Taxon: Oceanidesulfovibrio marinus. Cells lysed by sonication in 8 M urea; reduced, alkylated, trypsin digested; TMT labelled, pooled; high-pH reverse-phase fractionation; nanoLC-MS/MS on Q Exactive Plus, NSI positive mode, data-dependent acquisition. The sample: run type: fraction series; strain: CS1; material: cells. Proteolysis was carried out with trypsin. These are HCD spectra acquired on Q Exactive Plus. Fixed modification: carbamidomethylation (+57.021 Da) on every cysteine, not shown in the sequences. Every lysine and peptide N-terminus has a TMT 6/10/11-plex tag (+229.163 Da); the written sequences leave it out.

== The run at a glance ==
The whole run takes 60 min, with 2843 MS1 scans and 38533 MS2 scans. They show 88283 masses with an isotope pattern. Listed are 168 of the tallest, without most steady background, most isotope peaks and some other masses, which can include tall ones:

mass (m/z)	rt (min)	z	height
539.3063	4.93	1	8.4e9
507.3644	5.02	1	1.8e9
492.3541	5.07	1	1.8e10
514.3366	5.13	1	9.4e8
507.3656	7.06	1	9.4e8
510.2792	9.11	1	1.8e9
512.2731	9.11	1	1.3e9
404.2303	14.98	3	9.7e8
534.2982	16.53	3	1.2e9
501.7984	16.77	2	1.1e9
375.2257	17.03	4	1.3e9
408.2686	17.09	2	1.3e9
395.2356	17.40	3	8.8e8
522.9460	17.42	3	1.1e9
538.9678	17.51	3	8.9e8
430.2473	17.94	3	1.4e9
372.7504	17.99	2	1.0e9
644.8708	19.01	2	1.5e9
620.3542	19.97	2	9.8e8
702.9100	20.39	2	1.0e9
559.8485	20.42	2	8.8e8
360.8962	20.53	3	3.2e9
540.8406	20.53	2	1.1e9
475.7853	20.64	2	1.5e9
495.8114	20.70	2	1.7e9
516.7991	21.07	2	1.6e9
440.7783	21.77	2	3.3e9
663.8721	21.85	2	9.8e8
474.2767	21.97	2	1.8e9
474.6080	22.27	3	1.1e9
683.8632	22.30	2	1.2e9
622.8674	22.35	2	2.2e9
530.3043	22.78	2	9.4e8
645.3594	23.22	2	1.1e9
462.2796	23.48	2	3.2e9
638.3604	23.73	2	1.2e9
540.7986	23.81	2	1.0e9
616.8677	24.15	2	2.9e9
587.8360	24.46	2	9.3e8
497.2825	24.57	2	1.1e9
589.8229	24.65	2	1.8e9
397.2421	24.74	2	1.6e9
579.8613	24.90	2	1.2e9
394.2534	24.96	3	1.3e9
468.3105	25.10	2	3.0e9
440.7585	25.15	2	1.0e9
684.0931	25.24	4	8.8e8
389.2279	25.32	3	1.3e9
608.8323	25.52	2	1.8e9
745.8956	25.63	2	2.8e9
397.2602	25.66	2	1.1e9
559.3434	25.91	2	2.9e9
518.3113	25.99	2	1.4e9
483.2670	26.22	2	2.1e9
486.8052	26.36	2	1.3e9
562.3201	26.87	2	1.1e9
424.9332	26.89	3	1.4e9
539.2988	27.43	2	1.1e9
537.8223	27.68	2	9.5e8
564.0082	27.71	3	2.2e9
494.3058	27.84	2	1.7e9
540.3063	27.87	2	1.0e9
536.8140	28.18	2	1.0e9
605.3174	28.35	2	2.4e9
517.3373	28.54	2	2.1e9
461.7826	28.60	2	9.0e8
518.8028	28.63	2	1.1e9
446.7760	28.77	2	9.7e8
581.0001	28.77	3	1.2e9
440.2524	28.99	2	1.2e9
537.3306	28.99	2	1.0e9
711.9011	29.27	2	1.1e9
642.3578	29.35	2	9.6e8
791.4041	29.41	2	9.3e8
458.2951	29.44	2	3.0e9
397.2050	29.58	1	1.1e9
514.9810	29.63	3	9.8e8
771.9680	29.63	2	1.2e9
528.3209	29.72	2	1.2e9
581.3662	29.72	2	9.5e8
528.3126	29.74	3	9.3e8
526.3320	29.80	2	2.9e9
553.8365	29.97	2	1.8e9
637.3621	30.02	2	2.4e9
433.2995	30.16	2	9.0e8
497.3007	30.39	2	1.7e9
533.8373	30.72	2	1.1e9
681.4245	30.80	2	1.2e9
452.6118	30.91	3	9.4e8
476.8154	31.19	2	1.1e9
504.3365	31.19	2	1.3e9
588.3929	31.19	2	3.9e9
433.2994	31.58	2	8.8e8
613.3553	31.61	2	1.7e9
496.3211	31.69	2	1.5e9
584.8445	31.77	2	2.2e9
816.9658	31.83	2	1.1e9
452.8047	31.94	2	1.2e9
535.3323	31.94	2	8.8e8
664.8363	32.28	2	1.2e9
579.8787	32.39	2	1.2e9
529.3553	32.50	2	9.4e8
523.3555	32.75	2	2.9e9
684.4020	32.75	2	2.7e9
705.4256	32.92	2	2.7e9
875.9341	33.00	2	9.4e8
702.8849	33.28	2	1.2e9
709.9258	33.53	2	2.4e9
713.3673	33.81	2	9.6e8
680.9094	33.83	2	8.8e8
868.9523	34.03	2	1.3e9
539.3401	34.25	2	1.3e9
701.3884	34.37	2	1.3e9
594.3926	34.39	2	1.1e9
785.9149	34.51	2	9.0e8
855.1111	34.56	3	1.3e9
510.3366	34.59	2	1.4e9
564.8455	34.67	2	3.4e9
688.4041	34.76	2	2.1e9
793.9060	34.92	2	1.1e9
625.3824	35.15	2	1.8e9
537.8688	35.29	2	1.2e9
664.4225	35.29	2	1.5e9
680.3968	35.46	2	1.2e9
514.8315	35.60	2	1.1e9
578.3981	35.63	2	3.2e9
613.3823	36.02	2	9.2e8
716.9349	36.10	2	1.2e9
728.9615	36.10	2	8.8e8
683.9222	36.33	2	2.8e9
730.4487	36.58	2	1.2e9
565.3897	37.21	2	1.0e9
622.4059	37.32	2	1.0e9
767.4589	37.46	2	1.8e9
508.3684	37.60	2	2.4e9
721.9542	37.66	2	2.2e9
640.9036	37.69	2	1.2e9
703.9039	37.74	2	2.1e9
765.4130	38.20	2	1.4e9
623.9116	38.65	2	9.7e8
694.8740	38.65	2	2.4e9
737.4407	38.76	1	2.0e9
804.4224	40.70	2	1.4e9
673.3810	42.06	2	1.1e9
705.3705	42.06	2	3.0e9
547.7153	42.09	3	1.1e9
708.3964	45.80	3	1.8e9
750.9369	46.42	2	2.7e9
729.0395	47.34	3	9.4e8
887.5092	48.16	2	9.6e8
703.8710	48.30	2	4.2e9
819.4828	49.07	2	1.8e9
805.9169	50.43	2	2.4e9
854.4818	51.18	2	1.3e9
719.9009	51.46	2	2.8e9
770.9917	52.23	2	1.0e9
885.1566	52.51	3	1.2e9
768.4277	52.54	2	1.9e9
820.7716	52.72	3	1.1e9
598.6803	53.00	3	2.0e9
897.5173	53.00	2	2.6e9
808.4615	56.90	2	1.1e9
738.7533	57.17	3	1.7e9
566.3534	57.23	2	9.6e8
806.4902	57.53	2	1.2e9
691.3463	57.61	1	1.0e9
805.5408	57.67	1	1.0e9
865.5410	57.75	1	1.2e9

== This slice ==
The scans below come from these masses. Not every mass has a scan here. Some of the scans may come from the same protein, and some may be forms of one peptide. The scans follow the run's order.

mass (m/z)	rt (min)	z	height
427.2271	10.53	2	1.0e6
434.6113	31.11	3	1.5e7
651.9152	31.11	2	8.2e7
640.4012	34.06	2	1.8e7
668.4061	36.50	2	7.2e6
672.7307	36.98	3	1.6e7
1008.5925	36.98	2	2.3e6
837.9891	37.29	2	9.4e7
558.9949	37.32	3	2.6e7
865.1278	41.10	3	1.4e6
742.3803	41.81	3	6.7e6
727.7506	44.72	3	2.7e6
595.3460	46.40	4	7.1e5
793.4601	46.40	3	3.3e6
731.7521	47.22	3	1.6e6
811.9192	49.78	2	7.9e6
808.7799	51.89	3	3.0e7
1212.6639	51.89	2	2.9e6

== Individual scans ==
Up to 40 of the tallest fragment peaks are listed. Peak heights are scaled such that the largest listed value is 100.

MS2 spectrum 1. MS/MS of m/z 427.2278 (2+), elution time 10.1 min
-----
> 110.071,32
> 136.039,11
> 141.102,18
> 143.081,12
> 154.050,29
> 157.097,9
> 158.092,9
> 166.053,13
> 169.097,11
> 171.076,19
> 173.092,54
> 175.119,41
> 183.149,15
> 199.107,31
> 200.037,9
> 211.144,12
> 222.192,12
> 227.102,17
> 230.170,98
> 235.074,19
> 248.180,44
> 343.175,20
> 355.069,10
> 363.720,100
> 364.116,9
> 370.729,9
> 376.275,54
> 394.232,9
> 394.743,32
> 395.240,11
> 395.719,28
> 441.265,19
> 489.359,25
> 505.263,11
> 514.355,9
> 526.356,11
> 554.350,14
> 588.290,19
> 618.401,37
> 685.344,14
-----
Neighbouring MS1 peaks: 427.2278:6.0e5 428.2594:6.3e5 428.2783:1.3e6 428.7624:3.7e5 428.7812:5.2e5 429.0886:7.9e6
Suggested sequence: unassigned

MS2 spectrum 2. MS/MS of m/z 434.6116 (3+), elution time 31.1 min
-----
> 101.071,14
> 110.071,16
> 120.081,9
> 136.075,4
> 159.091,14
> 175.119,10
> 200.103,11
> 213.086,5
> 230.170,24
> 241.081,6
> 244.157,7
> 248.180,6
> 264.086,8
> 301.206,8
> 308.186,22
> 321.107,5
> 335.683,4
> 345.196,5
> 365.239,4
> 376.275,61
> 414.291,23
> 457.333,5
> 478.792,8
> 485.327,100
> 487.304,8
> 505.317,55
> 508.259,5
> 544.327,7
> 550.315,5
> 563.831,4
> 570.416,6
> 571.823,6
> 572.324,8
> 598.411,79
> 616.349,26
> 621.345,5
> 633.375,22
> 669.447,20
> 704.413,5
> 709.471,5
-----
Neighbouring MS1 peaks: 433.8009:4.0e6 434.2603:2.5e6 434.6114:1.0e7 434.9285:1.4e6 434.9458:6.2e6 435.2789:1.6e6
Suggested sequence: ALALAQEK
Confidence in the match: 0.99
Source protein: Homoserine dehydrogenase (E8L03_09420, A0ABX6NFR6)
Fragment matches: y1 at 376.275 | y2 at 505.317 | y3 at 633.375 | y4 at 704.413 | b1 at 301.206 | b2 at 414.291 | b3 at 485.327 | b4 at 598.411 | b5 at 669.447 | y2-H2O at 487.304 | y2-H2O^2+ at 244.157 | y3-NH3 at 616.349 | y3-H2O^2+ at 308.186 | a3 at 457.333 | a4 at 570.416 | AQ internal at 200.103 | immonium Q at 101.071 | tag ion at 230.170

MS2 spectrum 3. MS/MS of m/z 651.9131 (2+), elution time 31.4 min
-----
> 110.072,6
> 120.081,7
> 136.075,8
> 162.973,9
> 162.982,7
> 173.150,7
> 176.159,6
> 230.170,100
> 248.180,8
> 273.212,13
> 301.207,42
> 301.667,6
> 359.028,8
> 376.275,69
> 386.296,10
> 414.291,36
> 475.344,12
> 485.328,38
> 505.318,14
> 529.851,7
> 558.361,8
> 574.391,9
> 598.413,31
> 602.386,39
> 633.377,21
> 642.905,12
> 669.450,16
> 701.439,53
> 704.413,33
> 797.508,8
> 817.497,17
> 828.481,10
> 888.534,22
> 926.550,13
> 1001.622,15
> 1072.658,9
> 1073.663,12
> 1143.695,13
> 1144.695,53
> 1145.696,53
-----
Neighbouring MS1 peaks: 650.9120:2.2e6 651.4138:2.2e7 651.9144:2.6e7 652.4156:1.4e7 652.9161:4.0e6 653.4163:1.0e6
Suggested sequence: ALALAQEK picked at isotope +1
Confidence in the match: 0.99
Source protein: Homoserine dehydrogenase (E8L03_09420, A0ABX6NFR6)
Fragment matches: y1 at 376.275 | y2 at 505.318 | y3 at 633.377 | y4 at 704.413 | y5 at 817.497 | y6 at 888.534 | y7 at 1001.622 | b1 at 301.207 | b2 at 414.291 | b3 at 485.328 | b4 at 598.413 | b5 at 669.450 | b6 at 797.508 | b7 at 926.550 | a1 at 273.212 | a2 at 386.296 | p-NH3^2+ at 642.905 | tag ion at 230.170

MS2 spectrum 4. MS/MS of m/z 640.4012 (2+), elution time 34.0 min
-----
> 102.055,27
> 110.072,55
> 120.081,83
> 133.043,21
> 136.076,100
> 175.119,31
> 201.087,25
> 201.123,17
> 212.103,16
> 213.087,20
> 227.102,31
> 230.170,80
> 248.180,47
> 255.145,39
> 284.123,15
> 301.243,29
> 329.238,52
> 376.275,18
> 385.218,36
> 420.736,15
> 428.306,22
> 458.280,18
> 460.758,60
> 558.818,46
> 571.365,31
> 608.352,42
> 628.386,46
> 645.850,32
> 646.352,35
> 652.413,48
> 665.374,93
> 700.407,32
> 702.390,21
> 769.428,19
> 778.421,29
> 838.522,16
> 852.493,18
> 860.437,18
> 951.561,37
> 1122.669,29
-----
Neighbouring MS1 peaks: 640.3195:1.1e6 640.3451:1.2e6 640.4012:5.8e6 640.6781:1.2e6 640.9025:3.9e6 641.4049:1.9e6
Suggested sequence: VVAEPLVAPR
Confidence in the match: 0.99
Source protein: Cell shape-determining protein MreC (mreC, A0ABX6NH33)
Fragment matches: y1 at 175.119 | y6 at 652.413 | y8 at 852.493 | y9 at 951.561 | b1 at 329.238 | b2 at 428.306 | b4 at 628.386 | b6 at 838.522 | y2-NH3 at 255.145 | a1 at 301.243 | immonium E at 102.055 | tag ion at 230.170

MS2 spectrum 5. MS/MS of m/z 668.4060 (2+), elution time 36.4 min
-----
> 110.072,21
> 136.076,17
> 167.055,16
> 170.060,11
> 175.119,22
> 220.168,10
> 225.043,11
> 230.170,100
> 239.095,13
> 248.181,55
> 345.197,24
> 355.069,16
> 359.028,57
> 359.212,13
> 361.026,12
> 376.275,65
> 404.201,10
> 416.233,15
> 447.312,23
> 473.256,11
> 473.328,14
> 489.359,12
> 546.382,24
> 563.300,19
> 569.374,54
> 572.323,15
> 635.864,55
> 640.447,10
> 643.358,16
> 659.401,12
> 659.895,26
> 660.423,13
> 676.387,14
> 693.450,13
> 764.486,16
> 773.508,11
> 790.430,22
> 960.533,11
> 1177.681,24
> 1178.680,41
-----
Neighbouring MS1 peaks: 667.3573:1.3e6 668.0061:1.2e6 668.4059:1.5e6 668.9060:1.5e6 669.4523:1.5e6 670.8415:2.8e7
Suggested sequence: DAFINVAK
Confidence in the match: 0.98
Source protein: Glycosyltransferase family 2 protein (E8L03_01160, A0ABX6NC11)
Fragment matches: y1 at 376.275 | y2 at 447.312 | y3 at 546.382 | y4 at 660.423 | y5 at 773.508 | b1 at 345.197 | b2 at 416.233 | b3 at 563.300 | b4 at 676.387 | b5 at 790.430 | b7 at 960.533 | p-H2O^2+ at 659.401 | p-NH3^2+ at 659.895 | tag ion at 230.170
Probable co-eluting peptide: ENVAFGLK (2+), giving b2 at 473.256 | y2 at 489.359 | b3 at 572.323 | b4 at 643.358 | y4 at 693.450 | y5 at 764.486

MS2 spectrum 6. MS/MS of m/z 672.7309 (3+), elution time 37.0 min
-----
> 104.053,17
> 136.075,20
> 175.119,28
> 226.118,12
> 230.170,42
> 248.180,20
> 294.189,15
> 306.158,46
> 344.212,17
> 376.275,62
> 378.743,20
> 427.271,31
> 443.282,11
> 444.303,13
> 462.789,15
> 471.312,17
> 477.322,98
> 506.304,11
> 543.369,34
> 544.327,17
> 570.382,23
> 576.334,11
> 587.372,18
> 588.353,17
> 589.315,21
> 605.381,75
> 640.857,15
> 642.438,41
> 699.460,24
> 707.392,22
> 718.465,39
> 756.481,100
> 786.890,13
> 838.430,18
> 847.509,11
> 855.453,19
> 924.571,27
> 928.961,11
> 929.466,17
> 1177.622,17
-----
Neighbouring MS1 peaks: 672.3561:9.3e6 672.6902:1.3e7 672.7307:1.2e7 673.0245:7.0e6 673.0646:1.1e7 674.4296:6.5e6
Suggested sequence: TLVVGGPASGTELQTK
Confidence in the match: 0.99
Source protein: TAXI family TRAP transporter solute-binding subunit (DQK91_08805, A0A6P1ZHM4)
Fragment matches: y1 at 376.275 | y2 at 477.322 | y3 at 605.381 | y4 at 718.465 | y5 at 847.509 | b2 at 444.303 | b3 at 543.369 | b4 at 642.438 | b5 at 699.460 | b6 at 756.481 | b8 at 924.571 | y3-H2O at 587.372 | y3-NH3 at 588.353 | y3-H2O^2+ at 294.189 | GPA internal at 226.118 | tag ion at 230.170

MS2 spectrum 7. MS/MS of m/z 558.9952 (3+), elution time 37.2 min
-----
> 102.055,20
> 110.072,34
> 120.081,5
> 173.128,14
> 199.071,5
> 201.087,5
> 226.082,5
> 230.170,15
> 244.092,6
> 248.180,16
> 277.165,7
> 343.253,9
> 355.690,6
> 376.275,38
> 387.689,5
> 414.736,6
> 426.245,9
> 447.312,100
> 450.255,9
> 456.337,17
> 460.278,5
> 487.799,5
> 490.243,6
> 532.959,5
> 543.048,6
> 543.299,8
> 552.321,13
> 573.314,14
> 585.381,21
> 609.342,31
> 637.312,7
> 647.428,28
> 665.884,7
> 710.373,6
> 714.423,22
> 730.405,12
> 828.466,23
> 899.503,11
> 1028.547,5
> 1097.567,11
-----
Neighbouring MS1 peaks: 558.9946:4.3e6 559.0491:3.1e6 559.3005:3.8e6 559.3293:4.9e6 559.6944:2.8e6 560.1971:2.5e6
Suggested sequence: LLEENAESIAK
Confidence in the match: 0.99
Source protein: Homoserine dehydrogenase (E8L03_09420, A0ABX6NFR6)
Fragment matches: y1 at 376.275 | y2 at 447.312 | y4 at 647.428 | b1 at 343.253 | b2 at 456.337 | b3 at 585.381 | b4 at 714.423 | b5 at 828.466 | b6 at 899.503 | b7 at 1028.547 | b8-H2O at 1097.567 | AE internal at 201.087 | EN-H2O internal at 226.082 | EN internal at 244.092 | immonium E at 102.055 | tag ion at 230.170

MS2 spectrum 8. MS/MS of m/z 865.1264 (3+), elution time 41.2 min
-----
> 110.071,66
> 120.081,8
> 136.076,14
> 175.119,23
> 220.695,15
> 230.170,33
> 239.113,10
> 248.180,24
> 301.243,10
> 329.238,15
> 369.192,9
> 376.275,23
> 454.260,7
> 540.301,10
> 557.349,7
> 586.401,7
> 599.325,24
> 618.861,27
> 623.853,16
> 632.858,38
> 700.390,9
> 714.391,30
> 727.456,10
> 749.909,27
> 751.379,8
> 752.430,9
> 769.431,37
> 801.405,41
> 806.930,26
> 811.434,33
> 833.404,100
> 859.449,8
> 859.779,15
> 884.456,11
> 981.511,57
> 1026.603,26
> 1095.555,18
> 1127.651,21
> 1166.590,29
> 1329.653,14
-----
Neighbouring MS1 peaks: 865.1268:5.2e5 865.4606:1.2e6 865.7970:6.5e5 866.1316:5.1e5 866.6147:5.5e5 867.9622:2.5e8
Suggested sequence: VVELGLADTHYANPN(+0.98)GLPAAGQR
Confidence in the match: 0.99
Source protein: D-alanyl-D-alanine carboxypeptidase (E8L03_13585, A0ABX6NH01)
Fragment matches: y1 at 175.119 | y6 at 599.325 | y8 at 769.431 | y9 at 884.456 | y10 at 981.511 | y11 at 1095.555 | y12 at 1166.590 | y13 at 1329.653 | b1 at 329.238 | b3 at 557.349 | b5 at 727.456 | b8 at 1026.603 | b9 at 1127.651 | b10^2+ at 632.858 | b11^2+ at 714.391 | b12^2+ at 749.909 | b13^2+ at 806.930 | b10-H2O^2+ at 623.853 | a1 at 301.243 | p-NH3^3+ at 859.449 | TH internal at 239.113 | immonium H at 110.071 | immonium Y at 136.076 | tag ion at 230.170 | p-NH3^3+ iso1 at 859.779

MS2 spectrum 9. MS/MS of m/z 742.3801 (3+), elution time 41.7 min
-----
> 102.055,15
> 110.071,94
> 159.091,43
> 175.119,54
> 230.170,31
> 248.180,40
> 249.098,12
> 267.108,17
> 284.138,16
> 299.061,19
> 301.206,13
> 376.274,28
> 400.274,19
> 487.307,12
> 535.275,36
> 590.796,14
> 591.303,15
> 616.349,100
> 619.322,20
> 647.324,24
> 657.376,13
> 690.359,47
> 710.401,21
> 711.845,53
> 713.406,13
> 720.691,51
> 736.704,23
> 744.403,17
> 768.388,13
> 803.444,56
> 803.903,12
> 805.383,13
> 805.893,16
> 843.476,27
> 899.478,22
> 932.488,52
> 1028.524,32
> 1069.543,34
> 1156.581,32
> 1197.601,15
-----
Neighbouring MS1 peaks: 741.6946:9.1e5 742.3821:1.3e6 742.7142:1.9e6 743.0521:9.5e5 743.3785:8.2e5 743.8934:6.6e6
Suggested sequence: AVSEPWEQHEIAAMIER
Confidence in the match: 0.99
Source protein: GNAT family N-acetyltransferase (E8L03_20065, A0ABX6NKE5)
Fragment matches: y1 at 175.119 | y5 at 619.322 | y6 at 690.359 | y7 at 803.444 | y8 at 932.488 | y9 at 1069.543 | y9^2+ at 535.275 | y10 at 1197.601 | b1 at 301.206 | b2 at 400.274 | b3 at 487.307 | b4 at 616.349 | b5 at 713.406 | b6 at 899.478 | b7 at 1028.524 | b8 at 1156.581 | b9^2+ at 647.324 | b10^2+ at 711.845 | b11^2+ at 768.388 | b12^2+ at 803.903 | y10-NH3^2+ at 590.796 | p-NH3^3+ at 736.704 | HE-H2O internal at 249.098 | HE internal at 267.108 | PW internal at 284.138 | immonium E at 102.055 | immonium H at 110.071 | immonium W at 159.091 | tag ion at 230.170

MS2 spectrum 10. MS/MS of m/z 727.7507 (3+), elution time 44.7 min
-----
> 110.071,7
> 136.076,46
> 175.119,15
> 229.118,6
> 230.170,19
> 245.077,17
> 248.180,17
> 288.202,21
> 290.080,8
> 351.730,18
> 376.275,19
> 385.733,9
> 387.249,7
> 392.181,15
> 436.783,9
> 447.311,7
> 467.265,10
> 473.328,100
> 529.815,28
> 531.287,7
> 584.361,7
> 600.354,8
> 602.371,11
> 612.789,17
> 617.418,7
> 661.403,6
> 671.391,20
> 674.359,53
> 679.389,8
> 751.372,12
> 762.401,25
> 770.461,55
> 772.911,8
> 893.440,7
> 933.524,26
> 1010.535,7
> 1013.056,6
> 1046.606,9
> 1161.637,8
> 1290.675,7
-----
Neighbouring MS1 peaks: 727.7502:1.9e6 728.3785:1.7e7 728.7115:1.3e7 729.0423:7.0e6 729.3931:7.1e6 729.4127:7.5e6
Suggested sequence: KDAVADLGEYPYLIR
Confidence in the match: 0.99
Source protein: Class I SAM-dependent methyltransferase (E8L03_17635, A0ABX6NJ73)
Fragment matches: y1 at 175.119 | y2 at 288.202 | y5 at 661.403 | y8 at 1010.535 | b2^2+ at 351.730 | b3^2+ at 387.249 | b4^2+ at 436.783 | b6^2+ at 529.815 | b9^2+ at 679.389 | immonium Y at 136.076 | tag ion at 230.170
Probable co-eluting peptide: QIEAVYLDEMCEPK (3+), giving y1 at 376.275 | y2 at 473.328 | b3 at 600.354 | y3 at 602.371 | b4 at 671.391 | y4 at 762.401 | b5 at 770.461 | y5 at 893.440 | b6 at 933.524 | b7 at 1046.606 | b8 at 1161.637 | b9 at 1290.675

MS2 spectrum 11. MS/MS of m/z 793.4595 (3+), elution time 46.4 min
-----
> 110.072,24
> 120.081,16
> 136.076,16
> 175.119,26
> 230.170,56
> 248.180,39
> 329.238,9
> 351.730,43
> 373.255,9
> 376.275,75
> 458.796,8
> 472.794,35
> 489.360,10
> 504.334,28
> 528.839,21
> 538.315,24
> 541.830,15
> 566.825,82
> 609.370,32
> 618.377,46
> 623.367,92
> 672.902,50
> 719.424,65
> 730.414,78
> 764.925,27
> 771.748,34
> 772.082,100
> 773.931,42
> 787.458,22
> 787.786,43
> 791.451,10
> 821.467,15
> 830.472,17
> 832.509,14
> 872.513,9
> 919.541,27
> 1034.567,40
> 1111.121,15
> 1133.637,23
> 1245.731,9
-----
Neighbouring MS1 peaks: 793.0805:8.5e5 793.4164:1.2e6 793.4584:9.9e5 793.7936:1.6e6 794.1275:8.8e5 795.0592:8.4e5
Suggested sequence: KDLEMGIVDSLTNQK
Confidence in the match: 0.99
Source protein: TAXI family TRAP transporter solute-binding subunit (DQK91_08805, A0A6P1ZHM4)
Fragment matches: y1 at 376.275 | y2 at 504.334 | y3 at 618.377 | y4 at 719.424 | y5 at 832.509 | y6 at 919.541 | y7 at 1034.567 | y8 at 1133.637 | b2^2+ at 351.730 | b4^2+ at 472.794 | b5^2+ at 538.315 | b6^2+ at 566.825 | b7 at 1245.731 | b7^2+ at 623.367 | b8^2+ at 672.902 | b9^2+ at 730.414 | b10^2+ at 773.931 | b11^2+ at 830.472 | b10-H2O^2+ at 764.925 | b11-H2O^2+ at 821.467 | p-H2O^3+ at 787.458 | p-NH3^3+ at 787.786 | tag ion at 230.170

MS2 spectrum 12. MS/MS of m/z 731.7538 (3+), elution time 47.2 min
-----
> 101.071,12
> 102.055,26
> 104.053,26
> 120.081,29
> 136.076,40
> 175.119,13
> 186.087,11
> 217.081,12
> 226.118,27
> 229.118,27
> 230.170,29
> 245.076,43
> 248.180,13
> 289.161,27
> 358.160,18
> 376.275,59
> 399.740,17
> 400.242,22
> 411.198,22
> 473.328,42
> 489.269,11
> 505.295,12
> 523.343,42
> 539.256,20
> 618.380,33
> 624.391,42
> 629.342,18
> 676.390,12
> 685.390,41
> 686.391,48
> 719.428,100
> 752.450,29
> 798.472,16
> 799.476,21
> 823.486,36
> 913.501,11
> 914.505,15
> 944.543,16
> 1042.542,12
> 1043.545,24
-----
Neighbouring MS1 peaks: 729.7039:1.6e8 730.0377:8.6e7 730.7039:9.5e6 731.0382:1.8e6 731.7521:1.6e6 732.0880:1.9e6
Suggested sequence: GFALTPQGQQLAQTFK
Confidence in the match: 0.99
Source protein: LysR family transcriptional regulator (DQK91_10985, A0A6P1ZH76)
Fragment matches: y1 at 376.275 | y2 at 523.343 | y3 at 624.391 | y4 at 752.450 | y5 at 823.486 | b3 at 505.295 | b4 at 618.380 | b5 at 719.428 | b7 at 944.543 | b6-H2O at 798.472 | PQGQ internal at 411.198 | PQGQQ internal at 539.256 | immonium Q at 101.071 | immonium F at 120.081 | tag ion at 230.170

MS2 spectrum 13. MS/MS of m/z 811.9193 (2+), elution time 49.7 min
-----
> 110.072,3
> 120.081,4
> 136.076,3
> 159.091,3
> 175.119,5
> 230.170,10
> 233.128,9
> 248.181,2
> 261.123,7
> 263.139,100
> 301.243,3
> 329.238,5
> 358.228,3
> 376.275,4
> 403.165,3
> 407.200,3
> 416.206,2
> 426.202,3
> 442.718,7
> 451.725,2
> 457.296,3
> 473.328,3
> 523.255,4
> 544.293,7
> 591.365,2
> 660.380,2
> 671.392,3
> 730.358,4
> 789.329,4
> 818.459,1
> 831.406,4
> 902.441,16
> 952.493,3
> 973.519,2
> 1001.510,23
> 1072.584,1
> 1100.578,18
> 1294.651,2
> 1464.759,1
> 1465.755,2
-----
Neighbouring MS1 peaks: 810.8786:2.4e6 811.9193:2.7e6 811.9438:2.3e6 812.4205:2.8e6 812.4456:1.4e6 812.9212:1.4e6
Suggested sequence: QADGETAVVPYPF
Confidence in the match: 0.99
Source protein: TAXI family TRAP transporter solute-binding subunit (DQK91_08805, A0A6P1ZHM4)
Fragment matches: y2 at 263.139 | y3 at 426.202 | y4 at 523.255 | b1 at 358.228 | b3 at 544.293 | b5 at 730.358 | b6 at 831.406 | b7 at 902.441 | b8 at 1001.510 | b9 at 1100.578 | a8 at 973.519 | a9 at 1072.584 | PY-CO internal at 233.128 | PY internal at 261.123 | immonium F at 120.081 | immonium Y at 136.076 | tag ion at 230.170

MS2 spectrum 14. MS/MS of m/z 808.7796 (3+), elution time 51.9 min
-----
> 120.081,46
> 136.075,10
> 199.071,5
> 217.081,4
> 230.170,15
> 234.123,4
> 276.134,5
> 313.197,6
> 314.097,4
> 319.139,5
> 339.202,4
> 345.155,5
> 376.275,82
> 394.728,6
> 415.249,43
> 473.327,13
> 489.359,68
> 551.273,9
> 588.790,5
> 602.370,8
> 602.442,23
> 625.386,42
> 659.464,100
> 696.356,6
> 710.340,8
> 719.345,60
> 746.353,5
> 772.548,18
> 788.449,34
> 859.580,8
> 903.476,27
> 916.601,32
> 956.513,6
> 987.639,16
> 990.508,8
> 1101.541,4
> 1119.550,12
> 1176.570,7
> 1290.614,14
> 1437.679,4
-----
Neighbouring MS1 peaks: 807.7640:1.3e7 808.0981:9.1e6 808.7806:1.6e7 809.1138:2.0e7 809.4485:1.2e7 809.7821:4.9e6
Suggested sequence: GQPLYDSEGNFAGSLGLLK
Confidence in the match: 0.99
Source protein: histidine kinase (E8L03_15870, A0ABX6NKU0)
Fragment matches: y1 at 376.275 | y2 at 489.359 | y3 at 602.442 | y4 at 659.464 | y5 at 772.548 | y6 at 859.580 | y7 at 916.601 | y8 at 987.639 | b2 at 415.249 | b4 at 625.386 | b5 at 788.449 | b6 at 903.476 | b7 at 990.508 | b8 at 1119.550 | b9 at 1176.570 | b10 at 1290.614 | b11 at 1437.679 | b8-H2O at 1101.541 | SE-H2O internal at 199.071 | SE internal at 217.081 | FAG internal at 276.134 | GNF internal at 319.139 | QPL internal at 339.202 | immonium F at 120.081 | immonium Y at 136.075 | tag ion at 230.170

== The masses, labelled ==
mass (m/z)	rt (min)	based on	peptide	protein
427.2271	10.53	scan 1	unassigned	-
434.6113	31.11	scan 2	ALALAQEK	Homoserine dehydrogenase (A0ABX6NFR6)
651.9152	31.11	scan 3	ALALAQEK picked at isotope +1	Homoserine dehydrogenase (A0ABX6NFR6)
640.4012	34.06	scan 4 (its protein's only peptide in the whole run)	VVAEPLVAPR	mreC (rests on one peptide)
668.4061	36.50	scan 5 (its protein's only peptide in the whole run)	DAFINVAK	Glycosyltransferase family 2 protein (A0ABX6NC11) (rests on one peptide)
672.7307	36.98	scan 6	TLVVGGPASGTELQTK	TAXI family TRAP transporter solute-binding subunit (A0A6P1ZHM4)
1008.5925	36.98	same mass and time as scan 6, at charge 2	TLVVGGPASGTELQTK	TAXI family TRAP transporter solute-binding subunit (A0A6P1ZHM4)
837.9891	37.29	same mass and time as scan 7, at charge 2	LLEENAESIAK	Homoserine dehydrogenase (A0ABX6NFR6)
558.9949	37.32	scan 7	LLEENAESIAK	Homoserine dehydrogenase (A0ABX6NFR6)
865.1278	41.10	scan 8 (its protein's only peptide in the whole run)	VVELGLADTHYANPN(+0.98)GLPAAGQR	D-alanyl-D-alanine carboxypeptidase (A0ABX6NH01) (rests on one peptide)
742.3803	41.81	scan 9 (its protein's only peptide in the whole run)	AVSEPWEQHEIAAMIER	GNAT family N-acetyltransferase (A0ABX6NKE5) (rests on one peptide)
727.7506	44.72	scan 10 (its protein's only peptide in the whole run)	KDAVADLGEYPYLIR	Class I SAM-dependent methyltransferase (A0ABX6NJ73) (rests on one peptide)
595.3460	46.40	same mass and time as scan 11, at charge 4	KDLEMGIVDSLTNQK	TAXI family TRAP transporter solute-binding subunit (A0A6P1ZHM4)
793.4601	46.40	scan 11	KDLEMGIVDSLTNQK	TAXI family TRAP transporter solute-binding subunit (A0A6P1ZHM4)
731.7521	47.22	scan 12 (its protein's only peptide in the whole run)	GFALTPQGQQLAQTFK	LysR family transcriptional regulator (A0A6P1ZH76) (rests on one peptide)
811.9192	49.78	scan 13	QADGETAVVPYPF	TAXI family TRAP transporter solute-binding subunit (A0A6P1ZHM4)
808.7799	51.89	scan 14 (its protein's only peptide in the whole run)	GQPLYDSEGNFAGSLGLLK	histidine kinase (A0ABX6NKU0) (rests on one peptide)
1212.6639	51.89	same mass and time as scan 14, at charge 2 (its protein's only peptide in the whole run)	GQPLYDSEGNFAGSLGLLK	histidine kinase (A0ABX6NKU0) (rests on one peptide)

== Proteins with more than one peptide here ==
- Scans 2, 3 and 7: 2 peptides of Homoserine dehydrogenase (E8L03_09420, A0ABX6NFR6). These scans cover residues 56-66 and 213-220 of its 462 residues.
- Scans 6, 11 and 13: 3 peptides of TAXI family TRAP transporter solute-binding subunit (DQK91_08805, A0A6P1ZHM4). These scans cover residues 86-100, 147-162 and 193-205 of its 325 residues.